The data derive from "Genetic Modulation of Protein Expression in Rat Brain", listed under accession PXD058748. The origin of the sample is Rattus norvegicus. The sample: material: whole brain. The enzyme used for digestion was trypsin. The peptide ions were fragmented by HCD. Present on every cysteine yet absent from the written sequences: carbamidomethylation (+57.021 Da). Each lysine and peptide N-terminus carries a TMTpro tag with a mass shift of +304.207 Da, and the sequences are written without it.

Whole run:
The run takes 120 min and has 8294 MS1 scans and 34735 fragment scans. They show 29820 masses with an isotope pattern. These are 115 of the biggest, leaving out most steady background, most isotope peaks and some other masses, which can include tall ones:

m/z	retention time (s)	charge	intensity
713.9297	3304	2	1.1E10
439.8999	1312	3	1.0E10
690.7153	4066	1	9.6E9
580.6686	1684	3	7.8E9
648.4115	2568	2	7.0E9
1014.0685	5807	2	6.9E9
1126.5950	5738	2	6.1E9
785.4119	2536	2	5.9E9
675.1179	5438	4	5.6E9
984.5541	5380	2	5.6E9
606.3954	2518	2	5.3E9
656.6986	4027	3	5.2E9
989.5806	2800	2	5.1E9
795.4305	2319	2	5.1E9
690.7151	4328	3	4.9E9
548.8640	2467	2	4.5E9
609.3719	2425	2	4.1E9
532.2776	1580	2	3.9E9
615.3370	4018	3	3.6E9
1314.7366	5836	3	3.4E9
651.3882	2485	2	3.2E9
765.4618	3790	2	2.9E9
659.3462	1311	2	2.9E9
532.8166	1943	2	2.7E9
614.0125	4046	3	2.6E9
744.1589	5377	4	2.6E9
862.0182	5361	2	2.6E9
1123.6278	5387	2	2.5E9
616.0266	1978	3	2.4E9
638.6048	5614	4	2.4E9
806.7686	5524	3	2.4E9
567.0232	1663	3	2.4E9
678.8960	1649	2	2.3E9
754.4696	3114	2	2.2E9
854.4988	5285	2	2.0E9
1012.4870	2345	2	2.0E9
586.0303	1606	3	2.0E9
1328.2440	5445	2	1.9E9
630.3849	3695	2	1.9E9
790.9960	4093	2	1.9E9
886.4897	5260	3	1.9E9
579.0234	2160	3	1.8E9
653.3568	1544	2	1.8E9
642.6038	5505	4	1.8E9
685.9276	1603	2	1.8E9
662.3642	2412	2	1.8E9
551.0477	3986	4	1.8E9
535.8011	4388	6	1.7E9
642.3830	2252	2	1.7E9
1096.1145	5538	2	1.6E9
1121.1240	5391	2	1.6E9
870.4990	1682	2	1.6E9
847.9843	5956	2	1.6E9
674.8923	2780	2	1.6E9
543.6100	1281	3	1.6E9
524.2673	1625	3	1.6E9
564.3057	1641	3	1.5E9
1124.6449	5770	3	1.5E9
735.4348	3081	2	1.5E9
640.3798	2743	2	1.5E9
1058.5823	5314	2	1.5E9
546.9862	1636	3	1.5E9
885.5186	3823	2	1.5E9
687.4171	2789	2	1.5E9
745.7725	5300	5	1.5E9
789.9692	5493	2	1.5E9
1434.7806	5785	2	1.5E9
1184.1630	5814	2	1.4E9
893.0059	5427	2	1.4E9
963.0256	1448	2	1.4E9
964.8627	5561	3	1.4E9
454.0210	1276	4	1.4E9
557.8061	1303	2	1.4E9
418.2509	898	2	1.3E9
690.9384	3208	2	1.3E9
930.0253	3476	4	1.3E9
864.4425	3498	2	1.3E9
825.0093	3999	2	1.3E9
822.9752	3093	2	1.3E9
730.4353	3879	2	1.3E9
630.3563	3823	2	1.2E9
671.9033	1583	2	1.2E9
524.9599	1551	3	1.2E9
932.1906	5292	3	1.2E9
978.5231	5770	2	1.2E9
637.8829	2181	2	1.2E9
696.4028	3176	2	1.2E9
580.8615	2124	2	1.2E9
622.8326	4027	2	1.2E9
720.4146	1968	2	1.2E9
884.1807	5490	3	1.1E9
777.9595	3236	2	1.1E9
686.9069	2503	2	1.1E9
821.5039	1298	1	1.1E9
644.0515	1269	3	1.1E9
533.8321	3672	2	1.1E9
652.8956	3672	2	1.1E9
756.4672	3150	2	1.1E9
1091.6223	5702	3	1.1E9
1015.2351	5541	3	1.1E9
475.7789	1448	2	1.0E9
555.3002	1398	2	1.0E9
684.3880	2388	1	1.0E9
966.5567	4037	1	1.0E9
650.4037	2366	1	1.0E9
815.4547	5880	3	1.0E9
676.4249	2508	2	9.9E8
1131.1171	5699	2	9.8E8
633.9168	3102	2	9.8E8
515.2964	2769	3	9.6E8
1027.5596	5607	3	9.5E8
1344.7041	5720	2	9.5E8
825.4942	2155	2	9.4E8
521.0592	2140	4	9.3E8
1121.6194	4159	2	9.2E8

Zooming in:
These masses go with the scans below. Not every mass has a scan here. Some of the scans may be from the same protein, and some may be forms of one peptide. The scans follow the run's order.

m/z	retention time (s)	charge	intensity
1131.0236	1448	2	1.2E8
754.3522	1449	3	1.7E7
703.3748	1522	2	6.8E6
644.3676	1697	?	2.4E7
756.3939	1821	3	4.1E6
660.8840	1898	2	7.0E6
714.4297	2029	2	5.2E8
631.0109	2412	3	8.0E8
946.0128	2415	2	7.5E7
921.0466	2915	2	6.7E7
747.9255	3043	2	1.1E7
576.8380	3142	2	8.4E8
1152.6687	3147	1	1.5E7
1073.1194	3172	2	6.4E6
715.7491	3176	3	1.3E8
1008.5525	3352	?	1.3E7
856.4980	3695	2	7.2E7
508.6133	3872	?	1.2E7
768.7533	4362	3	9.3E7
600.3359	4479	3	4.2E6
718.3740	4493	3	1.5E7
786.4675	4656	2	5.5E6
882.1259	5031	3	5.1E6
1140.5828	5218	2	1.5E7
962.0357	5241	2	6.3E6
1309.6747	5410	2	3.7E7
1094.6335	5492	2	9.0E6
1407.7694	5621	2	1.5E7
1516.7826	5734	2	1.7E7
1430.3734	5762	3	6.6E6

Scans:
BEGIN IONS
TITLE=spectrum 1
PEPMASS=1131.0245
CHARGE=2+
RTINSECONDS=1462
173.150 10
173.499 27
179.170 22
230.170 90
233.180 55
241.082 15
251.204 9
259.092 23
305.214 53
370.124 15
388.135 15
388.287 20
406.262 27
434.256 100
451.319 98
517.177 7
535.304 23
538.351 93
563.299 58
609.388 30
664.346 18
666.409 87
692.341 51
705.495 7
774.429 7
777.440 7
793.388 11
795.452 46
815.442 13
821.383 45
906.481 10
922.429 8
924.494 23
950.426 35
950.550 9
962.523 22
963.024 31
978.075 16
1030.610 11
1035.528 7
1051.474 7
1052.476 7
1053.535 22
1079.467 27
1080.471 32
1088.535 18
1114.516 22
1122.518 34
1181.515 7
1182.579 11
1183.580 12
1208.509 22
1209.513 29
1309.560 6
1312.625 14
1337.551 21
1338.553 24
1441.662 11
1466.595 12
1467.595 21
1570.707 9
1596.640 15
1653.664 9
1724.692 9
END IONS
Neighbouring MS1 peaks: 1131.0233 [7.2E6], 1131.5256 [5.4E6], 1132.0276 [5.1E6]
Peptide candidates:
1. EEEEEEEEEEGASK [secure, 99%]
Source protein: Alpha-internexin (Ina, P23565)
Fragment assignments: y1 +K (451.319), y2 +S (538.351), y3 +A (609.388), y4 +G (666.409), y5 +E (795.452), y6 +E (924.494), y7 +E (1053.535), y8 +E (1182.579), b1 +E (434.256), b2 +E (563.299), b3 +E (692.341), b4 +E (821.383), b5 +E (950.426), b6 +E (1079.467), b7 +E (1208.509), b8 +E (1337.551), b9 +E (1466.595), y5-H2O (777.440), y6-H2O (906.481), y7-H2O (1035.528), a1 (406.262), a2 (535.304), a3 (664.346), a4 (793.388), a5 (922.429), a6 (1051.474), a8 (1309.560), p-NH3++ (1122.518), int(EE-H2O) (241.082), int(EE) (259.092), int(EEE-H2O) (370.124), int(EEE) (388.135), int(EEEE) (517.177), intact tag (305.214), a6 iso1 (1052.476), b6 iso1 (1080.471), y8 iso1 (1183.580), b7 iso1 (1209.513), b8 iso1 (1338.553), b9 iso1 (1467.595)

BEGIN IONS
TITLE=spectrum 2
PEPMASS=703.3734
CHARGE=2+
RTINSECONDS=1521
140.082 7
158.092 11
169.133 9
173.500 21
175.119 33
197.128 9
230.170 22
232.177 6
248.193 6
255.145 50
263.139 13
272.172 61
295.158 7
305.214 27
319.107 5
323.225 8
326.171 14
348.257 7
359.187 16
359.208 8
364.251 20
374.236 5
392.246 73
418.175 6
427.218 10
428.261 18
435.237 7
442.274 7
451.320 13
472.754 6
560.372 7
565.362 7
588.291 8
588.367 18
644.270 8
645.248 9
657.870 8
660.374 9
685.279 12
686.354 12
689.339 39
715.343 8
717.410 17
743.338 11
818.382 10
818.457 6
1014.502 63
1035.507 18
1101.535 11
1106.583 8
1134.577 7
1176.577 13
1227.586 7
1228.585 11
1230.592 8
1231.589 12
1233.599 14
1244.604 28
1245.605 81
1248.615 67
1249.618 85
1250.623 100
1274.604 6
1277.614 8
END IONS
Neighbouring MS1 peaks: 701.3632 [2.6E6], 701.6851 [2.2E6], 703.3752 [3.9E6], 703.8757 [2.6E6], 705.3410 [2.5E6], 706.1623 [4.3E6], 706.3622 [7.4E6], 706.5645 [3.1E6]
Peptide candidates:
1. SPVETCGVPR [secure, 99%]
Source protein: GRB2-associated binding protein 1 (Gab1, A0ABK0M2Z7)
Fragment assignments: y1 +R (175.119), y2 +P (272.172), y4 +GV (428.261), y5 +C (588.291), y6 +T (689.339), y7 +E (818.382), y9 +PV (1014.502), b1 +S (392.246), b3 +PV (588.367), b4 +E (717.410), b5 +T (818.457), b7 +CG (1035.507), b8 +V (1134.577), y1-NH3 (158.092), y2-NH3 (255.145), a1 (364.251), a3 (560.372), a8 (1106.583), int(TCG) (319.107), int(PVE) (326.171), int(TCGV) (418.175), int(PVET) (427.218), int(PVETCG) (644.270), intact tag (305.214)

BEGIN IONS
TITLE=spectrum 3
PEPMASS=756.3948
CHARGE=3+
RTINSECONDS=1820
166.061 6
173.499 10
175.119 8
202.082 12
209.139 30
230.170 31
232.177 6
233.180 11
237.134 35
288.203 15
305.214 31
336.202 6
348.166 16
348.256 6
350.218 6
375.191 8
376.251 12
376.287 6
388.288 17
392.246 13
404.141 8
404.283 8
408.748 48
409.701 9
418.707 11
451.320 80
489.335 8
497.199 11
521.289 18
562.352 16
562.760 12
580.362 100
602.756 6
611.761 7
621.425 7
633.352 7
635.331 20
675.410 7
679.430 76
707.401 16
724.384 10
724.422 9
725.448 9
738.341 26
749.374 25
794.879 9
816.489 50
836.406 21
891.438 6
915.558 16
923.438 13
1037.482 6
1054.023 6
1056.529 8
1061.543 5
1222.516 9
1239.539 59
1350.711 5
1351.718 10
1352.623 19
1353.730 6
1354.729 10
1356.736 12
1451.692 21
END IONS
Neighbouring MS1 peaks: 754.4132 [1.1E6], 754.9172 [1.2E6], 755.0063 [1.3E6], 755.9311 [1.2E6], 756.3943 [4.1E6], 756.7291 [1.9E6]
Peptide candidates:
1. SENNSSNSDIVHVEK [secure, 99%]
Source protein: Bcl2-like 13 (Bcl2l13, A0A8I6ABQ2)
Fragment assignments: y1 +K (451.320), y2 +E (580.362), y3 +V (679.430), y4 +H (816.489), y4++ (408.748), y5 +V (915.558), b1 +S (392.246), b2 +E (521.289), b3 +N (635.331), b4 +N (749.374), b5 +S (836.406), b6 +S (923.438), b7 +N (1037.482), b9 +SD (1239.539), b10 +I (1352.623), b11 +V (1451.692), b12++ +H (794.879), y2-H2O (562.352), b9-NH3 (1222.516), int(NS) (202.082), int(VH-CO) (209.139), int(VH) (237.134), int(VHV) (336.202), int(IVH) (350.218), int(SNSD) (404.141), intact tag (305.214)

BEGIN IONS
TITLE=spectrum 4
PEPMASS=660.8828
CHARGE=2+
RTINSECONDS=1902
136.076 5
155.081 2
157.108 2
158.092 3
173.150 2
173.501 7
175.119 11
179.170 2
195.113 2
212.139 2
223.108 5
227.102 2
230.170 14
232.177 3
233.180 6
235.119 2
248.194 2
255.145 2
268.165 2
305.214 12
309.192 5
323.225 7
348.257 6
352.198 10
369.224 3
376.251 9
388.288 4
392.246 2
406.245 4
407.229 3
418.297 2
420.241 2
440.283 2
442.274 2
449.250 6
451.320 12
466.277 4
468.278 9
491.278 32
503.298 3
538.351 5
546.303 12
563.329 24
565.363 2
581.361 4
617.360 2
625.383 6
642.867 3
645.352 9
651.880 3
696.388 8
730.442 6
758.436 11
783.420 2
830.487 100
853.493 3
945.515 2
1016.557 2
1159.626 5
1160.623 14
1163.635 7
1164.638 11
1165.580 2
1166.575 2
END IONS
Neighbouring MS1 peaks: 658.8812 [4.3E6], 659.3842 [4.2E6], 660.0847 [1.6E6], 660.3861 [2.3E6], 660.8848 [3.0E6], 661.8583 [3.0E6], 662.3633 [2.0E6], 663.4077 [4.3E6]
Peptide candidates:
1. ADPGIPPPPR [secure, 99%]
Source protein: Epidermal growth factor receptor kinase substrate 8 (Eps8, F1M3L7)
Fragment assignments: y1 +R (175.119), y3 +PP (369.224), y4 +P (466.277), y5 +P (563.329), y8 +PGI (830.487), y9 +D (945.515), b1 +A (376.251), b2 +D (491.278), b4 +PG (645.352), b5 +I (758.436), y1-H2O (157.108), y1-NH3 (158.092), y2-NH3 (255.145), y3-NH3 (352.198), y4-NH3 (449.250), y5-NH3 (546.303), a1 (348.257), a4 (617.360), a5 (730.442), p-H2O++ (651.880), int(PG) (155.081), int(PP) (195.113), int(PGI) (268.165), intact tag (305.214)

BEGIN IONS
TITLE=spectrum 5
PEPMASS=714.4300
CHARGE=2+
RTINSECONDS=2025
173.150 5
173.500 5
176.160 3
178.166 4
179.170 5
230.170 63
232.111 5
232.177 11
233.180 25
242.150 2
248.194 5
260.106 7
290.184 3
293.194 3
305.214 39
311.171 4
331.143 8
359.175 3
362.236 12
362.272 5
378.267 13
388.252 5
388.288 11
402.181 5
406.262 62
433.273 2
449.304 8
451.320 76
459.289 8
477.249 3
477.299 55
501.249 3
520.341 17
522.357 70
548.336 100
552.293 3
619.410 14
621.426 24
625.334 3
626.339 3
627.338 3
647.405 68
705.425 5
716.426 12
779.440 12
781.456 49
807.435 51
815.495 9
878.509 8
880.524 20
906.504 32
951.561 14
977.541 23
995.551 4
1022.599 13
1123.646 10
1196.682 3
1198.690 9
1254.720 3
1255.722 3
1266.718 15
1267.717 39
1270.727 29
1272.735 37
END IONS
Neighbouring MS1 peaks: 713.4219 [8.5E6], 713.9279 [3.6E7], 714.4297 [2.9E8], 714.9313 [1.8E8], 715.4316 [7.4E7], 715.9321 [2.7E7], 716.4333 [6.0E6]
Peptide candidates:
1. TAAVCVAK [secure, 99%]
Source protein: AP-2 complex subunit beta (Ap2b1, P62944) (or a close relative)
Fragment assignments: y1 +K (451.320), y2 +A (522.357), y3 +V (621.426), y4 +C (781.456), y5 +V (880.524), y6 +A (951.561), y7 +A (1022.599), b1 +T (406.262), b2 +A (477.299), b3 +A (548.336), b4 +V (647.405), b5 +C (807.435), b6 +V (906.504), b7 +A (977.541), b2-H2O (459.289), a1 (378.267), a2 (449.304), a3 (520.341), a4 (619.410), a5 (779.440), a6 (878.509), p-H2O++ (705.425), int(VC-CO) (232.111), int(AAV) (242.150), int(VC) (260.106), int(AVC) (331.143), int(VCV) (359.175), int(AAVC) (402.181), intact tag (305.214)

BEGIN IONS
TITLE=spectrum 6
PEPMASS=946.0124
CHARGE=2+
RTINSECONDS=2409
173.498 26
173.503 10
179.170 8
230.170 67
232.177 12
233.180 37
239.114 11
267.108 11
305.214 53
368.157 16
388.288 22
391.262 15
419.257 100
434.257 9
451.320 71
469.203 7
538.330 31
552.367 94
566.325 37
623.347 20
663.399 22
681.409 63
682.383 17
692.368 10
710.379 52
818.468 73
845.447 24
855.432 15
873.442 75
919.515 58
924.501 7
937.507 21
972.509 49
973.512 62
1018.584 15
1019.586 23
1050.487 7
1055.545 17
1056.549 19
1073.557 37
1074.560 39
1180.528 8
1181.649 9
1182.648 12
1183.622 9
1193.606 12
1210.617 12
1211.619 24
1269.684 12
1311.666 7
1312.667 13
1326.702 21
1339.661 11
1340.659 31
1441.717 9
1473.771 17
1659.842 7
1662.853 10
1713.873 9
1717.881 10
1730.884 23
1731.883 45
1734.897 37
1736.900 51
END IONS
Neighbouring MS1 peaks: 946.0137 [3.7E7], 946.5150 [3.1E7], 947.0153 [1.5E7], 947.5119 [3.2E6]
Peptide candidates:
1. NFGSYVTHETK [secure, 99%]
Source protein: Dynein light chain 2, cytoplasmic (Dynll2, Q78P75) (or a close relative)
Fragment assignments: y1 +K (451.320), y2 +T (552.367), y3 +E (681.409), y4 +H (818.468), y5 +T (919.515), y6 +V (1018.584), y7 +Y (1181.649), b1 +N (419.257), b2 +F (566.325), b3 +G (623.347), b4 +S (710.379), b5 +Y (873.442), b6 +V (972.509), b7 +T (1073.557), b8 +H (1210.617), b9 +E (1339.661), y3-H2O (663.399), b4-H2O (692.368), b5-H2O (855.432), b7-H2O (1055.545), a1 (391.262), a2 (538.330), a4 (682.383), a5 (845.447), a9 (1311.666), p-NH3++ (937.507), int(TH) (239.114), int(HE) (267.108), int(THE) (368.157), int(THET) (469.203), intact tag (305.214), b7-H2O iso1 (1056.549), b7 iso1 (1074.560), y7 iso1 (1182.648)

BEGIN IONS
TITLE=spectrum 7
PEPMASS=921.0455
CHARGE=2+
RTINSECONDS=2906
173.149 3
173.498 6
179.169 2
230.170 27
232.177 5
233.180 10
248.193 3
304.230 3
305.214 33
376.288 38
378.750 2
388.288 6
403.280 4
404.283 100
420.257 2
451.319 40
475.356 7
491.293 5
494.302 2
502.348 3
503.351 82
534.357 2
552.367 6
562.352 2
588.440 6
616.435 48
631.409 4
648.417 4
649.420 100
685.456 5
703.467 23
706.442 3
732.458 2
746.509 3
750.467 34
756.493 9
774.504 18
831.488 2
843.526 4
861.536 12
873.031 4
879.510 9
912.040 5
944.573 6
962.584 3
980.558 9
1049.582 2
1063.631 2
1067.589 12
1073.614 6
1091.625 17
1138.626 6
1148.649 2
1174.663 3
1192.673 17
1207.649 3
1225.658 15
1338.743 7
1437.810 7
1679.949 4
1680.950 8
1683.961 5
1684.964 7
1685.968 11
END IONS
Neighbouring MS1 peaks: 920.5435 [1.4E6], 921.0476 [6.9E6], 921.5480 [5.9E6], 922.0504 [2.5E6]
Peptide candidates:
1. VVISASTETPTK [secure, 99%]
Source protein: Ankyrin 2 (Ank2, F1M9N9)
Fragment assignments: y1 +K (451.319), y2 +T (552.367), y3 +P (649.420), y4 +T (750.467), y5 +E (879.510), y6 +T (980.558), y7 +S (1067.589), y8 +A (1138.626), y9 +S (1225.658), y10 +I (1338.743), y11 +V (1437.810), b1 +V (404.283), b2 +V (503.351), b3 +I (616.435), b4 +S (703.467), b5 +A (774.504), b6 +S (861.536), b7 +T (962.584), b8 +E (1091.625), b9 +T (1192.673), y2-H2O (534.357), y3-H2O (631.409), y4-H2O (732.458), y7-H2O (1049.582), y9-H2O (1207.649), b4-H2O (685.456), b5-H2O (756.493), b6-H2O (843.526), b7-H2O (944.573), b8-H2O (1073.614), b9-H2O (1174.663), a1 (376.288), a2 (475.356), a3 (588.440), a5 (746.509), a8 (1063.631), p-H2O++ (912.040), intact tag (305.214)

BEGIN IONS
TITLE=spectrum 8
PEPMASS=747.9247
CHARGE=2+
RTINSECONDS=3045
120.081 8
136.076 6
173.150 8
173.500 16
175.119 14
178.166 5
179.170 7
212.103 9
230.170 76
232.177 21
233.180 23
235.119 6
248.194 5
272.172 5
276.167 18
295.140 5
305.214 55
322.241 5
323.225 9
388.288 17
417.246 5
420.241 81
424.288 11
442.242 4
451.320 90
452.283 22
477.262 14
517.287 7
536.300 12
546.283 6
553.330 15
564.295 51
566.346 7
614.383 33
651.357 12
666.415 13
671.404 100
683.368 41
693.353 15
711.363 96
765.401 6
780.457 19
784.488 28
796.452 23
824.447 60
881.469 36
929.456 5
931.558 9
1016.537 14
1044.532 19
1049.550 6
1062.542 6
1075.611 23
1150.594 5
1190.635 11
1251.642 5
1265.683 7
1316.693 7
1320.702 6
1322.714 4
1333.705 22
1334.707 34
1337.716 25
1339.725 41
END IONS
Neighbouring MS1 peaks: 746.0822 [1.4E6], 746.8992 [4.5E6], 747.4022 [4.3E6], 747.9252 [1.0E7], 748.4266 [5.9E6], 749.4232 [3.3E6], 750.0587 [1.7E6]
Peptide candidates:
1. DGSFIGYK [secure, 99%]
Source protein: RAC-gamma serine/threonine-protein kinase (Akt3, Q63484) (or a close relative)
Fragment assignments: y1 +K (451.320), y2 +Y (614.383), y3 +G (671.404), y4 +I (784.488), y5 +F (931.558), y7 +GS (1075.611), b1 +D (420.241), b2 +G (477.262), b3 +S (564.295), b4 +F (711.363), b5 +I (824.447), b6 +G (881.469), b7 +Y (1044.532), b3-H2O (546.283), b4-H2O (693.353), a3 (536.300), a4 (683.368), a5 (796.452), a7 (1016.537), immonium F (120.081), immonium Y (136.076), intact tag (305.214)
Likely also present: FTLNPNTTGVQNPHIER (3+), giving y1 (175.119), y3 (417.246), b2 (553.330), y5 (651.357), b3 (666.415), y6 (765.401), b4 (780.457), y9 (1049.550), y10 (1150.594), y11 (1251.642)

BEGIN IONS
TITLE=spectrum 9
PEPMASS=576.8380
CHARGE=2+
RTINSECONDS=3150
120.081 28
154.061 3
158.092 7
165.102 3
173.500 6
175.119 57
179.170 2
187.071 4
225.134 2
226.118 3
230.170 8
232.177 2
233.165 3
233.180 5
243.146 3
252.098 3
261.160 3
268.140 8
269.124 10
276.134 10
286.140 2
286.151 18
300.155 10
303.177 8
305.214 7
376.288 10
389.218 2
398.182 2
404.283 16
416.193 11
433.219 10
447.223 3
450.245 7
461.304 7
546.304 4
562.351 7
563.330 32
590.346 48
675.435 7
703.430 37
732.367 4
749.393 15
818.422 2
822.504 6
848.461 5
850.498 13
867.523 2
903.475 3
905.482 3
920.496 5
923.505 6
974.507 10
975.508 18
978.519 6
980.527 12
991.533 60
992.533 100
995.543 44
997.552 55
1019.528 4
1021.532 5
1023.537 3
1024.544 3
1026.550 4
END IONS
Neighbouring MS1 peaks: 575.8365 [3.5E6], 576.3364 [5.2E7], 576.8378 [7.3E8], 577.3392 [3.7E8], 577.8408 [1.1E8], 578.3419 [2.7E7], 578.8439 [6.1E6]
Peptide candidates:
1. VGELFQR [secure, 99%]
Source protein: Alpha-internexin (Ina, P23565)
Fragment assignments: y1 +R (175.119), y2 +Q (303.177), y3 +F (450.245), y4 +L (563.330), y6 +GE (749.393), b1 +V (404.283), b2 +G (461.304), b3 +E (590.346), b4 +L (703.430), b5 +F (850.498), y1-NH3 (158.092), y2-NH3 (286.151), y3-NH3 (433.219), y4-NH3 (546.304), y6-NH3 (732.367), a1 (376.288), a3 (562.351), a4 (675.435), a5 (822.504), int(GE) (187.071), int(LF-CO) (233.165), int(LF) (261.160), int(FQ) (276.134), int(GEL) (300.155), int(LFQ) (389.218), int(GELF) (447.223), immonium F (120.081), intact tag (305.214)

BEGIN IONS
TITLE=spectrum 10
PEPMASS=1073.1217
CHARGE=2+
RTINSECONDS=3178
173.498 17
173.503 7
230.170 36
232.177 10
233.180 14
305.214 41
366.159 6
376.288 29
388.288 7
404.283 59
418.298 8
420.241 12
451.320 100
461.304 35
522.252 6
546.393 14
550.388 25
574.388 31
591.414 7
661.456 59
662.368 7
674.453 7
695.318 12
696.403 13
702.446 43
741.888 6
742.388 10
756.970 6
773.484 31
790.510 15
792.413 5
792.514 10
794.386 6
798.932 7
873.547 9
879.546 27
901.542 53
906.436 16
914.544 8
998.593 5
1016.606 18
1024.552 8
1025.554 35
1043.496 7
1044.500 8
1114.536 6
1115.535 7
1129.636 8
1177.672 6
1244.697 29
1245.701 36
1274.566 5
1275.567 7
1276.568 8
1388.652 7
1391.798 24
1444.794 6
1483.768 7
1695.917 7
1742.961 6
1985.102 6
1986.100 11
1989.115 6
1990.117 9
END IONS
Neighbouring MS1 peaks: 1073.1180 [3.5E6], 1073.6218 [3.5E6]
Peptide candidates:
1. VGLQAQPMHSELVK [secure, 99%]
Source protein: Ankyrin 2 (Ank2, F1M9N9)
Fragment assignments: y1 +K (451.320), y2 +V (550.388), y4 +EL (792.514), y5 +S (879.546), y6 +H (1016.606), y8 +PM (1244.697), b1 +V (404.283), b2 +G (461.304), b3 +L (574.388), b4 +Q (702.446), b5 +A (773.484), b6 +Q (901.542), b7 +P (998.593), b8 +M (1129.636), b11++ +HSE (741.888), a1 (376.288), a3 (546.393), a4 (674.453), a6 (873.547), int(PMH) (366.159), int(PMHSEL) (695.318), intact tag (305.214), b11++ iso1 (742.388), y8 iso1 (1245.701)

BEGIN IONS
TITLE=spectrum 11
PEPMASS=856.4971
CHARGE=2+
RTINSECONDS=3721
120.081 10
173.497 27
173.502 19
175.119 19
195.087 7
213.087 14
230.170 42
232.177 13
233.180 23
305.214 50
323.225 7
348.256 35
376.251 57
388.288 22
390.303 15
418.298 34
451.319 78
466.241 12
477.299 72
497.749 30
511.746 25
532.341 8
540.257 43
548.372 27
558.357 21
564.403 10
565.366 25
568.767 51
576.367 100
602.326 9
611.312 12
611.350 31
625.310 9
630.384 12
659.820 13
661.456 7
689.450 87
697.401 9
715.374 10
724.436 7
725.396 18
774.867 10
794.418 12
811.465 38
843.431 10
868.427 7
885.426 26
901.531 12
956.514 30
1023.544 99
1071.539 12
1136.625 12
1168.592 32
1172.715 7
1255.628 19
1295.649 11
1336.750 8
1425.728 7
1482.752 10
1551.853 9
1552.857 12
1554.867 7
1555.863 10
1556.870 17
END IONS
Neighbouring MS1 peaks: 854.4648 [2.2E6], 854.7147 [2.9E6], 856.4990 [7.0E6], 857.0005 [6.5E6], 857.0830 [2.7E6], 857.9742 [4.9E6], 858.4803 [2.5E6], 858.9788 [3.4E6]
Peptide candidates:
1. ATVIPDSLCK [secure, 99%]
Source protein: Ankyrin 2 (Ank2, F1M9N9)
Fragment assignments: y1 +K (451.319), y2 +C (611.350), y3 +L (724.436), y4 +S (811.465), y6 +PD (1023.544), y7 +I (1136.625), y9 +TV (1336.750), b1 +A (376.251), b2 +T (477.299), b3 +V (576.367), b4 +I (689.450), b6 +PD (901.531), b3-H2O (558.357), a1 (348.256), a3 (548.372), a4 (661.456), int(PD) (213.087), intact tag (305.214)

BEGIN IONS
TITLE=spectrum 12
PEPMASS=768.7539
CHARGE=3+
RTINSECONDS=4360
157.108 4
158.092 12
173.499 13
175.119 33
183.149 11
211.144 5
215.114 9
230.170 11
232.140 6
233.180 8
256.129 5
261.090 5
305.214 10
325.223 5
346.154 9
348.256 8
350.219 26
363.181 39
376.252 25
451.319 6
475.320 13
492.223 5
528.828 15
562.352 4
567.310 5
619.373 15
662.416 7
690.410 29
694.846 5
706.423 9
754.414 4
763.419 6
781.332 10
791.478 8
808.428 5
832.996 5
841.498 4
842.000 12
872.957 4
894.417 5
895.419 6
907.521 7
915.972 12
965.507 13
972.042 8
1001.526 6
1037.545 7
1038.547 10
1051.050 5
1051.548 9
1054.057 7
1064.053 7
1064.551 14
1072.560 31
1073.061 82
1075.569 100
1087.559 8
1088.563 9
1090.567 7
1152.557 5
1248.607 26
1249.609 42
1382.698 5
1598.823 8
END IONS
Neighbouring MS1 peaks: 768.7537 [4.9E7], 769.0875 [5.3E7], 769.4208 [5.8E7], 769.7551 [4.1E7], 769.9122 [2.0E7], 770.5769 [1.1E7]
Peptide candidates:
1. AVSGAPLRPGTVLGTMEMGR [secure, 99%]
Source protein: Aflatoxin B1 aldehyde reductase member 2 (Akr7a2, Q8CG45)
Fragment assignments: y1 +R (175.119), y2 +G (232.140), y3 +M (363.181), y4 +E (492.223), y7 +GTM (781.332), y8 +L (894.417), y12 (1248.607), b1 +A (376.252), b2 +V (475.320), b3 +S (562.352), b4 +G (619.373), b5 +A (690.410), b8++ +PLR (528.828), b15++ (841.498), y1-H2O (157.108), y1-NH3 (158.092), y2-NH3 (215.114), y3-NH3 (346.154), a1 (348.256), a5 (662.416), int(PGT) (256.129), intact tag (305.214)

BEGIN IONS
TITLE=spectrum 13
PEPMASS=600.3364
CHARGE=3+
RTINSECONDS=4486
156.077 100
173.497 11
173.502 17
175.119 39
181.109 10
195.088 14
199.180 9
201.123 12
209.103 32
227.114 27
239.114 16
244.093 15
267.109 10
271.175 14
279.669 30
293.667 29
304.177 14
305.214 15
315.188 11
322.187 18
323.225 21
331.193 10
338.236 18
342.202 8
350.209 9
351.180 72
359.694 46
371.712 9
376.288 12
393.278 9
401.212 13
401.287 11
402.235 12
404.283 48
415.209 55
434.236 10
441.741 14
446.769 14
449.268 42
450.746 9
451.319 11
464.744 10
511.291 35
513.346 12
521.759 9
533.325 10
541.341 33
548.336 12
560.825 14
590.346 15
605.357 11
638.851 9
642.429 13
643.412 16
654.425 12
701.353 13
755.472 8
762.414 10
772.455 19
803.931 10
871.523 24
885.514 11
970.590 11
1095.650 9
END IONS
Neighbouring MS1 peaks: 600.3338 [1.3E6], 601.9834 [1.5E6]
Peptide candidates:
1. SGHDQVVELLLER [secure, 99%]
Source protein: Ankyrin 2 (Ank2, F1M9N9)
Fragment assignments: y1 +R (175.119), y5 (643.412), y6 +E (772.455), y7 +V (871.523), y8 +V (970.590), b2 +SG (449.268), b3++ +H (293.667), b4 +D (701.353), b4++ (351.180), b5++ +Q (415.209), b6++ +V (464.744), int(VEL) (342.202), intact tag (305.214)

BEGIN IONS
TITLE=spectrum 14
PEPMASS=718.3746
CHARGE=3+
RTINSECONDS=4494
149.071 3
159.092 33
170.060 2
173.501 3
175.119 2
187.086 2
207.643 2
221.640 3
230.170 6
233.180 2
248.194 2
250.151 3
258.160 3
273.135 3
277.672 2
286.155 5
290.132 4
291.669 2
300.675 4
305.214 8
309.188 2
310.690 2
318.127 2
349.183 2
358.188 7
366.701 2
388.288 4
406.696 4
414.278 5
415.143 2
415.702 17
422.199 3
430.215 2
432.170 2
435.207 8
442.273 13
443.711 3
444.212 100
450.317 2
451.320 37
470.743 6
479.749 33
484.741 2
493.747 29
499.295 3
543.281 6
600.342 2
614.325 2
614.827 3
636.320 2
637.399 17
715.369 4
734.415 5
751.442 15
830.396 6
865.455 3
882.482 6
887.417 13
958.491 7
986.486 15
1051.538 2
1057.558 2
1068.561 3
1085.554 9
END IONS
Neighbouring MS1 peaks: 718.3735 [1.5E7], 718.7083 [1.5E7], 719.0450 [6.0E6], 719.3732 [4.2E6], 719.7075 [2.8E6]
Peptide candidates:
1. HGTDDGVVWMNWK [secure, 99%]
Source protein: Fibrinogen beta chain (Fgb, P14480)
Fragment assignments: y1 +K (451.320), y2 +W (637.399), y3 +N (751.442), y4 +M (882.482), y5 +W (1068.561), b1 +H (442.273), b1++ (221.640), b2 +G (499.295), b2++ (250.151), b3 +T (600.342), b3++ (300.675), b4 +D (715.369), b4++ (358.188), b5 +D (830.396), b5++ (415.702), b6 +G (887.417), b6++ (444.212), b7 +V (986.486), b7++ (493.747), b8 +V (1085.554), b8++ (543.281), b9++ +W (636.320), y2-NH3++ (310.690), y3-NH3 (734.415), y4-NH3 (865.455), y5-NH3 (1051.538), b3-H2O++ (291.669), b4-H2O++ (349.183), b5-H2O++ (406.696), b6-H2O++ (435.207), b7-H2O++ (484.741), a1 (414.278), a7 (958.491), a8 (1057.558), int(VW-CO) (258.160), int(VW) (286.155), int(WM-CO) (290.132), int(WM) (318.127), int(WMN) (432.170), immonium W (159.092), intact tag (305.214)

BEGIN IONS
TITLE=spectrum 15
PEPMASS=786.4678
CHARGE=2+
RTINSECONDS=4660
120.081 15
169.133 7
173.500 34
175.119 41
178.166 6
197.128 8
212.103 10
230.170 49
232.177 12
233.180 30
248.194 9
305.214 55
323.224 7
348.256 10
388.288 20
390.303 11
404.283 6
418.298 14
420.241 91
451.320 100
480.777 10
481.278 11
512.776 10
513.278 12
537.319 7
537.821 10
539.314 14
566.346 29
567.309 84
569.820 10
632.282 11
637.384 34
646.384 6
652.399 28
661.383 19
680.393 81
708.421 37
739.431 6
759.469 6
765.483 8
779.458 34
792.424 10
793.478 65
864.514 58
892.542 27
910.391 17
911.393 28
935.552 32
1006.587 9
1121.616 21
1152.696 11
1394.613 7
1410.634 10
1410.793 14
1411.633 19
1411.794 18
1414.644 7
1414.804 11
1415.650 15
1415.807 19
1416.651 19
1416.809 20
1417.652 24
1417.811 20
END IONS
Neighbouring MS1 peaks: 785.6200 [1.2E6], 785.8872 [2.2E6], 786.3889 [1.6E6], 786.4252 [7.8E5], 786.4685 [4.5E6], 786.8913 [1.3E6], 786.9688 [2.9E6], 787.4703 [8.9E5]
Peptide candidates:
1. DFILAAADK [secure, 99%]
Source protein: Kynurenine/alpha-aminoadipate aminotransferase, mitochondrial (Aadat, Q64602)
Fragment assignments: y1 +K (451.320), y2 +D (566.346), y3 +A (637.384), y4 +A (708.421), y5 +A (779.458), y6 +L (892.542), y8 +FI (1152.696), b1 +D (420.241), b2 +F (567.309), b3 +I (680.393), b4 +L (793.478), b5 +A (864.514), b6 +A (935.552), b7 +A (1006.587), b8 +D (1121.616), a2 (539.314), a3 (652.399), a4 (765.483), immonium F (120.081), intact tag (305.214)

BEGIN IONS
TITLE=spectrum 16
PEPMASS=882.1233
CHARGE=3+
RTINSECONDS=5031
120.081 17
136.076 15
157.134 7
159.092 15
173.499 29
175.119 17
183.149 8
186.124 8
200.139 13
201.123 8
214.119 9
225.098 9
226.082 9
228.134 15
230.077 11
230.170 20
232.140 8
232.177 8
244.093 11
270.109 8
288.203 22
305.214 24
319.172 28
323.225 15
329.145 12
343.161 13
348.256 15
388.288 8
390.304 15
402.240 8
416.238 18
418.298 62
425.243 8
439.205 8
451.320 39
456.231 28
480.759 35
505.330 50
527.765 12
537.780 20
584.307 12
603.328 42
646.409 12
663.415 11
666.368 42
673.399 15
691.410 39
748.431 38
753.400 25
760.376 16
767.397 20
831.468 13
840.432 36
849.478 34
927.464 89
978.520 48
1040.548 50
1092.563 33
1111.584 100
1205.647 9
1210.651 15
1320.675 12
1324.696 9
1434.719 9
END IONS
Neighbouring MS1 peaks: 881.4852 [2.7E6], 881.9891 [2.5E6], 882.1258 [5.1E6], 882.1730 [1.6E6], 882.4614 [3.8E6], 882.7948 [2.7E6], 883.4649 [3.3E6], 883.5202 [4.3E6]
Peptide candidates:
1. LSWGTENLDNVALSSSPIHSGR [secure, 99%]
Source protein: Ankyrin 2 (Ank2, F1M9N9)
Fragment assignments: y1 +R (175.119), y2 +G (232.140), y3 +S (319.172), y4 +H (456.231), y6 +PI (666.368), y7 +S (753.400), y8 +S (840.432), y9 +S (927.464), y10 +L (1040.548), y11 +A (1111.584), y12 +V (1210.651), y13 +N (1324.696), b1 +L (418.298), b2 +S (505.330), b3 +W (691.410), b4 +G (748.431), b5 +T (849.478), b6 +E (978.520), b7 +N (1092.563), b8 +L (1205.647), b9 +D (1320.675), b10 +N (1434.719), y4-NH3 (439.205), b3-H2O (673.399), b5-H2O (831.468), a1 (390.304), a3 (663.415), int(NV-CO) (186.124), int(NL-CO) (200.139), int(LS) (201.123), int(NV) (214.119), int(HS) (225.098), int(EN-H2O) (226.082), int(NL) (228.134), int(DN) (230.077), int(EN) (244.093), int(DNV) (329.145), int(NLD) (343.161), immonium W (159.092), intact tag (305.214)

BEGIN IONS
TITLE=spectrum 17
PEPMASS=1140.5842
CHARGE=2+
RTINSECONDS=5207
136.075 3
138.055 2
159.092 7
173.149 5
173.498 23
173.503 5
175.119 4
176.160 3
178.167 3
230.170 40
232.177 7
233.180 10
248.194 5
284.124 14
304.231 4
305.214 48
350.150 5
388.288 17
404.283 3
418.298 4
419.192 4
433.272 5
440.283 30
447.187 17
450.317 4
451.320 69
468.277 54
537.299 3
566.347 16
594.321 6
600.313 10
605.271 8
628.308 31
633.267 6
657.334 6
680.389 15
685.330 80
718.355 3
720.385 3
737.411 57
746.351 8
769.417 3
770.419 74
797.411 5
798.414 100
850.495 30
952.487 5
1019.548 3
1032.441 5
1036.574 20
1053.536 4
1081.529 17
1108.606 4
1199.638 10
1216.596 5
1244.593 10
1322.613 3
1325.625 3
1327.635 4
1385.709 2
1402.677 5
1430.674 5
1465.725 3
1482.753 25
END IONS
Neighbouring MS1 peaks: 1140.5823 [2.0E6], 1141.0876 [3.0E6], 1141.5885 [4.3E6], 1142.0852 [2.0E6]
Peptide candidates:
1. YCGLPGEYWLGNDK [secure, 99%]
Source protein: Fibrinogen beta chain (Fgb, P14480)
Fragment assignments: y1 +K (451.320), y2 +D (566.347), y3 +N (680.389), y4 +G (737.411), y5 +L (850.495), y6 +W (1036.574), y7 +Y (1199.638), y9 +GE (1385.709), y10 +P (1482.753), b1 +Y (468.277), b2 +C (628.308), b3 +G (685.330), b4 +L (798.414), b6 +PG (952.487), b7 +E (1081.529), b8 +Y (1244.593), b9 +W (1430.674), y4-NH3 (720.385), y6-NH3 (1019.548), y10-NH3 (1465.725), a1 (440.283), a3 (657.334), a4 (770.419), a7 (1053.536), a8 (1216.596), a9 (1402.677), int(PGE) (284.124), int(YW) (350.150), int(PGEY) (447.187), int(PGEYW) (633.267), int(PGEYWL) (746.351), immonium Y (136.075), immonium W (159.092), intact tag (305.214)

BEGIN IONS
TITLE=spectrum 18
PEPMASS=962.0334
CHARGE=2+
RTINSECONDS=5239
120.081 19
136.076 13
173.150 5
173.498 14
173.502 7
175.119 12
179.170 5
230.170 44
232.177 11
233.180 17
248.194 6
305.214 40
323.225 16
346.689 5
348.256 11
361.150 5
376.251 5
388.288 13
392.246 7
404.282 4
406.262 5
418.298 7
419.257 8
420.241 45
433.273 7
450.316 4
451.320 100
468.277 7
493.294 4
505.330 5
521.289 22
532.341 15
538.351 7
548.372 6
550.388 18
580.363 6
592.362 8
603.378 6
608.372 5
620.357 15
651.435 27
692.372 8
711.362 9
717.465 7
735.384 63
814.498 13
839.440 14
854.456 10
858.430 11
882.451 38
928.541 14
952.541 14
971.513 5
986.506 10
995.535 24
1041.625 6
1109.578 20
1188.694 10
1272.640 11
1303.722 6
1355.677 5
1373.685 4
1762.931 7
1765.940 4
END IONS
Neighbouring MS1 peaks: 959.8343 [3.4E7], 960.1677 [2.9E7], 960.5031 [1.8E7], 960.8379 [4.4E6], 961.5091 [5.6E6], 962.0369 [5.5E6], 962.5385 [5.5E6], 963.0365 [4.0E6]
Peptide candidates:
1. DTVDFLNYTVK [probable, 90%]
Source protein: Epidermal growth factor receptor kinase substrate 8 (Eps8, F1M3L7)
Fragment assignments: y1 +K (451.320), y2 +V (550.388), y3 +T (651.435), y4 +Y (814.498), y5 +N (928.541), y6 +L (1041.625), y7 +F (1188.694), y8 +D (1303.722), b1 +D (420.241), b2 +T (521.289), b3 +V (620.357), b4 +D (735.384), b5 +F (882.451), b6 +L (995.535), b7 +N (1109.578), b8 +Y (1272.640), b9 +T (1373.685), b9-H2O (1355.677), a1 (392.246), a2 (493.294), a3 (592.362), a5 (854.456), immonium F (120.081), immonium Y (136.076), intact tag (305.214)

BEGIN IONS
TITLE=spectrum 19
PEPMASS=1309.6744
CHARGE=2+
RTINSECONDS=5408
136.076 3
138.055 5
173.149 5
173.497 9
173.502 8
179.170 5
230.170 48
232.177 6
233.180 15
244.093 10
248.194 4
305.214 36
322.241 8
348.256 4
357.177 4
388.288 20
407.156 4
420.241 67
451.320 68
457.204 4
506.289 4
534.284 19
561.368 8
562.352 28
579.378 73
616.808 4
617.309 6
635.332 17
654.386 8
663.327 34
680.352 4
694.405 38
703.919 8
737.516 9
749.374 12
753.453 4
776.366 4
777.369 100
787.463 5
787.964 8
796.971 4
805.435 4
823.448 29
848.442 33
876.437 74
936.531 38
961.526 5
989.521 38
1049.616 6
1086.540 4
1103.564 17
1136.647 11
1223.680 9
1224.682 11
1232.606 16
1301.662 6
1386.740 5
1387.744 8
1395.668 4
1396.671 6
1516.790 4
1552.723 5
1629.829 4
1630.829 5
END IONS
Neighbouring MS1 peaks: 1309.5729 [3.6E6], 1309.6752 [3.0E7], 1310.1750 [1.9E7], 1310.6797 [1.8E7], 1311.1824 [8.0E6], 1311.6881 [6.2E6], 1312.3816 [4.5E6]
Peptide candidates:
1. DNENVINEYSSILEDQK [secure, 99%]
Source protein: Fibrinogen beta chain (Fgb, P14480)
Fragment assignments: y1 +K (451.320), y2 +Q (579.378), y3 +D (694.405), y4 +E (823.448), y5 +L (936.531), y6 +I (1049.616), y7 +S (1136.647), y8 +S (1223.680), y9 +Y (1386.740), y11 +NE (1629.829), b1 +D (420.241), b2 +N (534.284), b3 +E (663.327), b4 +N (777.369), b5 +V (876.437), b6 +I (989.521), b7 +N (1103.564), b8 +E (1232.606), b9 +Y (1395.668), y2-H2O (561.368), y2-NH3 (562.352), y4-H2O (805.435), b7-NH3 (1086.540), a2 (506.289), a3 (635.332), a4 (749.374), a5 (848.442), a6 (961.526), int(NE) (244.093), int(INE) (357.177), int(NEY) (407.156), int(NENV) (457.204), immonium Y (136.076), intact tag (305.214), y8 iso1 (1224.682), y9 iso1 (1387.744), b9 iso1 (1396.671), y11 iso1 (1630.829)

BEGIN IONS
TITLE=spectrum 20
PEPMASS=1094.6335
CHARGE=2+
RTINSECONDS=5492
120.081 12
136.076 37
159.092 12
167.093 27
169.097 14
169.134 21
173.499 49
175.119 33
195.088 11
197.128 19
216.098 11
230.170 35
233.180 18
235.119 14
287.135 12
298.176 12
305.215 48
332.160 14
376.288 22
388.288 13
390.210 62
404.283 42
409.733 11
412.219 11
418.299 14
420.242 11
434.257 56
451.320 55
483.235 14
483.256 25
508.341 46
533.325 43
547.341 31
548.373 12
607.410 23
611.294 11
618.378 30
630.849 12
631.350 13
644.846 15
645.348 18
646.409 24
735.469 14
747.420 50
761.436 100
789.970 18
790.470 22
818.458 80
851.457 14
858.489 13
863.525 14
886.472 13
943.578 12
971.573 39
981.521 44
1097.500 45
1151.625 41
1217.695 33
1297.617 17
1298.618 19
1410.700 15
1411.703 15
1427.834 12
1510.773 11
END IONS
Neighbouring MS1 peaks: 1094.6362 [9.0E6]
Peptide candidates:
1. VELDPLPAWQQVGK [secure, 99%]
Source protein: Intercellular adhesion molecule 1 (Icam1, Q00238)
Fragment assignments: y1 +K (451.320), y2 +G (508.341), y3 +V (607.410), y4 +Q (735.469), y5 +Q (863.525), y8 +PAW (1217.695), y10 +PL (1427.834), b1 +V (404.283), b2 +E (533.325), b3 +L (646.409), b4 +D (761.436), b5 +P (858.489), b6 +L (971.573), a1 (376.288), a6 (943.578), int(PAWQ) (483.235), int(PAWQQ) (611.294), immonium W (159.092), intact tag (305.215)
Likely also present: EIAEAYLGHPVTNAVITVPAYFNDSQR (3+), giving y1 (175.119), y3 (390.210), b2 (547.341), b3 (618.378), b4 (747.420), b5 (818.458), b6 (981.521), y9 (1097.500), b8 (1151.625), y11 (1297.617), y12 (1410.700)

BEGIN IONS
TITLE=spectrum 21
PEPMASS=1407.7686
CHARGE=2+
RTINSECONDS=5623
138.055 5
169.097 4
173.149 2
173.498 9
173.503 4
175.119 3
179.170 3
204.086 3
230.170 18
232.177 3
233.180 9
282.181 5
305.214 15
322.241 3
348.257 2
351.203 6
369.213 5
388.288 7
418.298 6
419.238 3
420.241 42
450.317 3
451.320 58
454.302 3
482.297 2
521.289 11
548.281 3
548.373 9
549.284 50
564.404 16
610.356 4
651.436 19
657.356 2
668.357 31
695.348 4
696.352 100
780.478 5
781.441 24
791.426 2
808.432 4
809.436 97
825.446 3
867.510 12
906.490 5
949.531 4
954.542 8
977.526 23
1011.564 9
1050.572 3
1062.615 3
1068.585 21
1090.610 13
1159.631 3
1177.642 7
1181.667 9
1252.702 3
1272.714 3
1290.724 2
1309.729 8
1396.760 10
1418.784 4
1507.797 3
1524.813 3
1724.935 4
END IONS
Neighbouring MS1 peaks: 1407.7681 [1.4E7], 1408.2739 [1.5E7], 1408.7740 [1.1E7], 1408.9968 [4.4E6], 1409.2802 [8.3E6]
Peptide candidates:
1. DEFLPALSLQSGALGGSSESLK [secure, 99%]
Source protein: Ankyrin 2 (Ank2, F1M9N9)
Fragment assignments: y1 +K (451.320), y2 +L (564.404), y3 +S (651.436), y4 +E (780.478), y5 +S (867.510), y6 +S (954.542), y7 +G (1011.564), y8 +G (1068.585), y9 +L (1181.667), y10 +A (1252.702), y11 +G (1309.729), y12 +S (1396.760), y13 +Q (1524.813), y15 +SL (1724.935), b1 +D (420.241), b2 +E (549.284), b3 +F (696.352), b4 +L (809.436), b5 +P (906.490), b6 +A (977.526), b7 +L (1090.610), b8 +S (1177.642), b9 +L (1290.724), b10 +Q (1418.784), y8-H2O (1050.572), y13-NH3 (1507.797), b4-H2O (791.426), b8-H2O (1159.631), b9-H2O (1272.714), a2 (521.289), a3 (668.357), a4 (781.441), a6 (949.531), a7 (1062.615), int(PA) (169.097), int(LPA) (282.181), int(PALS) (369.213), int(PALSL) (482.297), int(PALSLQ) (610.356), intact tag (305.214)

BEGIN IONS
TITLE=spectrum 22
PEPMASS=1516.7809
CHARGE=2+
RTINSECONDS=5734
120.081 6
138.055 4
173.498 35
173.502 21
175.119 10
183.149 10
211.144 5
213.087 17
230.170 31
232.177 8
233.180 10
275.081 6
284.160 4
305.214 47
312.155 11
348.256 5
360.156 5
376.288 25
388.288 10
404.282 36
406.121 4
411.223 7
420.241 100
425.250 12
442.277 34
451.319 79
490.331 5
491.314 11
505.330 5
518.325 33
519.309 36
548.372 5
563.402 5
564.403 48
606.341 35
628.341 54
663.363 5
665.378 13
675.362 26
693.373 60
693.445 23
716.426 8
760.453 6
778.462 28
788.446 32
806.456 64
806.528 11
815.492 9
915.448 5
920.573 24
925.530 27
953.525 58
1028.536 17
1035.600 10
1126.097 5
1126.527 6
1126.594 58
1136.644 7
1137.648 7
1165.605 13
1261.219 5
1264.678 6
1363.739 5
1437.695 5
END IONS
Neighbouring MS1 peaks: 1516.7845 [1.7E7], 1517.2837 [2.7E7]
Peptide candidates:
1. DVSSLFPDVVNCMQTDNLELK [secure, 99%]
Source protein: AP-2 complex subunit beta (Ap2b1, P62944)
Fragment assignments: y1 +K (451.319), y2 +L (564.403), y3 +E (693.445), y4 +L (806.528), y5 +N (920.573), y6 +D (1035.600), y7 +T (1136.644), b1 +D (420.241), b2 +V (519.309), b3 +S (606.341), b4 +S (693.373), b5 +L (806.456), b6 +F (953.525), b8 +PD (1165.605), b9 +V (1264.678), b10 +V (1363.739), b4-H2O (675.362), b5-H2O (788.446), a2 (491.314), a4 (665.378), a5 (778.462), a6 (925.530), int(PD) (213.087), int(NC) (275.081), int(PDV) (312.155), int(FPD) (360.156), int(NCM) (406.121), int(PDVV) (411.223), immonium F (120.081), intact tag (305.214), y7 iso1 (1137.648)

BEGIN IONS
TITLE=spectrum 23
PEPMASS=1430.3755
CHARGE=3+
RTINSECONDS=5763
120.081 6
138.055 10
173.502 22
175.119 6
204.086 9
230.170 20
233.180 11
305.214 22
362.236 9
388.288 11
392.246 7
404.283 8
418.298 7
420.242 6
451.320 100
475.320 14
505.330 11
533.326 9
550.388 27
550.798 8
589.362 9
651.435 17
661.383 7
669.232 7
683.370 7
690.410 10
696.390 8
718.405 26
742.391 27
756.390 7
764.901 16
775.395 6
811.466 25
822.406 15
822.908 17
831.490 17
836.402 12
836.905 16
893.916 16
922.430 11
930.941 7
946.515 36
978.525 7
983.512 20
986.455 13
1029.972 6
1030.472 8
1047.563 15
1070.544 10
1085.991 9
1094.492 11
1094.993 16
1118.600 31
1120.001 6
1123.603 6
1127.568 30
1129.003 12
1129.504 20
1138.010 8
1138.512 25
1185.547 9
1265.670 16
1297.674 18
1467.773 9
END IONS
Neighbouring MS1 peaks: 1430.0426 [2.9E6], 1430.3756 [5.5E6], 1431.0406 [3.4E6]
Peptide candidates:
1. GLNELDTAFM[Oxidation]YCDGQSESILGSLGLGLGSGDCTVK [probable, 90%]
Source protein: Aflatoxin B1 aldehyde reductase member 2 (Akr7a2, Q8CG45)
Fragment assignments: y1 +K (451.320), y2 +V (550.388), y3 +T (651.435), y4 +C (811.466), y6 +GD (983.512), y7 +S (1070.544), y8 +G (1127.568), y10 +GL (1297.674), y12 +GL (1467.773), b1 +G (362.236), b2 +L (475.320), b3 +N (589.362), b4 +E (718.405), b5 +L (831.490), b6 +D (946.515), b7 +T (1047.563), b8 +A (1118.600), b9 +F (1265.670), a4 (690.410), immonium F (120.081), intact tag (305.214)

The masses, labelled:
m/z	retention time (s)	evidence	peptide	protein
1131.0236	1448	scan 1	EEEEEEEEEEGASK	Ina
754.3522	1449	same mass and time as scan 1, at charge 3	EEEEEEEEEEGASK	Ina
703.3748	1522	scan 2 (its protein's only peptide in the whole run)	SPVETCGVPR	Gab1 (rests on one peptide)
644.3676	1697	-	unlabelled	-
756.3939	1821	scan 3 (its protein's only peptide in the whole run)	SENNSSNSDIVHVEK	Bcl2l13 (rests on one peptide)
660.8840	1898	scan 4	ADPGIPPPPR	Eps8
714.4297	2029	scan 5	TAAVCVAK	Ap2b1 (or a close relative)
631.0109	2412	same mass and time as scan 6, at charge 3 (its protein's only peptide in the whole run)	NFGSYVTHETK	Dynll2 (or a close relative) (rests on one peptide)
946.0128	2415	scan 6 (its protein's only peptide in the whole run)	NFGSYVTHETK	Dynll2 (or a close relative) (rests on one peptide)
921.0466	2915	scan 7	VVISASTETPTK	Ank2
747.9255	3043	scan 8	DGSFIGYK	Akt3 (or a close relative)
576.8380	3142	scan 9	VGELFQR	Ina
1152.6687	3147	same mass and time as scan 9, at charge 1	VGELFQR	Ina
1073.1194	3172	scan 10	VGLQAQPMHSELVK	Ank2
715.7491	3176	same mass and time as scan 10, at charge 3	VGLQAQPMHSELVK	Ank2
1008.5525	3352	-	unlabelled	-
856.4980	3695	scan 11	ATVIPDSLCK	Ank2
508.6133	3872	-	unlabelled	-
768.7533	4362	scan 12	AVSGAPLRPGTVLGTMEMGR	Akr7a2
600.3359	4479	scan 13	SGHDQVVELLLER	Ank2
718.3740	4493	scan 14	HGTDDGVVWMNWK	Fgb
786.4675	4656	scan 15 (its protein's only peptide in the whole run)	DFILAAADK	Aadat (rests on one peptide)
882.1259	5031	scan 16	LSWGTENLDNVALSSSPIHSGR	Ank2
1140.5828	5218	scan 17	YCGLPGEYWLGNDK	Fgb
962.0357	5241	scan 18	DTVDFLNYTVK	Eps8
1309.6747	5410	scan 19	DNENVINEYSSILEDQK	Fgb
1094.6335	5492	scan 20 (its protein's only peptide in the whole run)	VELDPLPAWQQVGK	Icam1 (rests on one peptide)
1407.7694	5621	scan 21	DEFLPALSLQSGALGGSSESLK	Ank2
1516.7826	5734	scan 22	DVSSLFPDVVNCMQTDNLELK	Ap2b1
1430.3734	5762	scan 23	GLNELDTAFM[Oxidation]YCDGQSESILGSLGLGLGSGDCTVK	Akr7a2

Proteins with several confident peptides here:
- Scans 1 and 9: 2 peptides of Alpha-internexin (Ina, P23565). These scans cover residues 139-145 and 449-462 of its 505 residues.
- Scans 4 and 18: 2 peptides of Epidermal growth factor receptor kinase substrate 8 (Eps8, F1M3L7). These scans cover residues 205-214 and 389-399 of its 822 residues.
- Scans 5 and 22: 2 peptides of AP-2 complex subunit beta (Ap2b1, P62944). These scans cover residues 46-66 and 140-147 of its 937 residues. 1 of the peptides could also come from a close relative.
- Scans 7, 10, 11, 13, 16 and 21: 6 peptides of Ankyrin 2 (Ank2, F1M9N9). These scans cover residues 288-300, 926-947, 1185-1198, 2178-2199, 3191-3202 and 3759-3768 of its 3928 residues.
- Scans 12 and 23: 2 peptides of Aflatoxin B1 aldehyde reductase member 2 (Akr7a2, Q8CG45). These scans cover residues 38-57 and 75-109 of its 367 residues.
- Scans 14, 17 and 19: 3 peptides of Fibrinogen beta chain (Fgb, P14480). These scans cover residues 152-168, 303-316 and 447-459 of its 479 residues.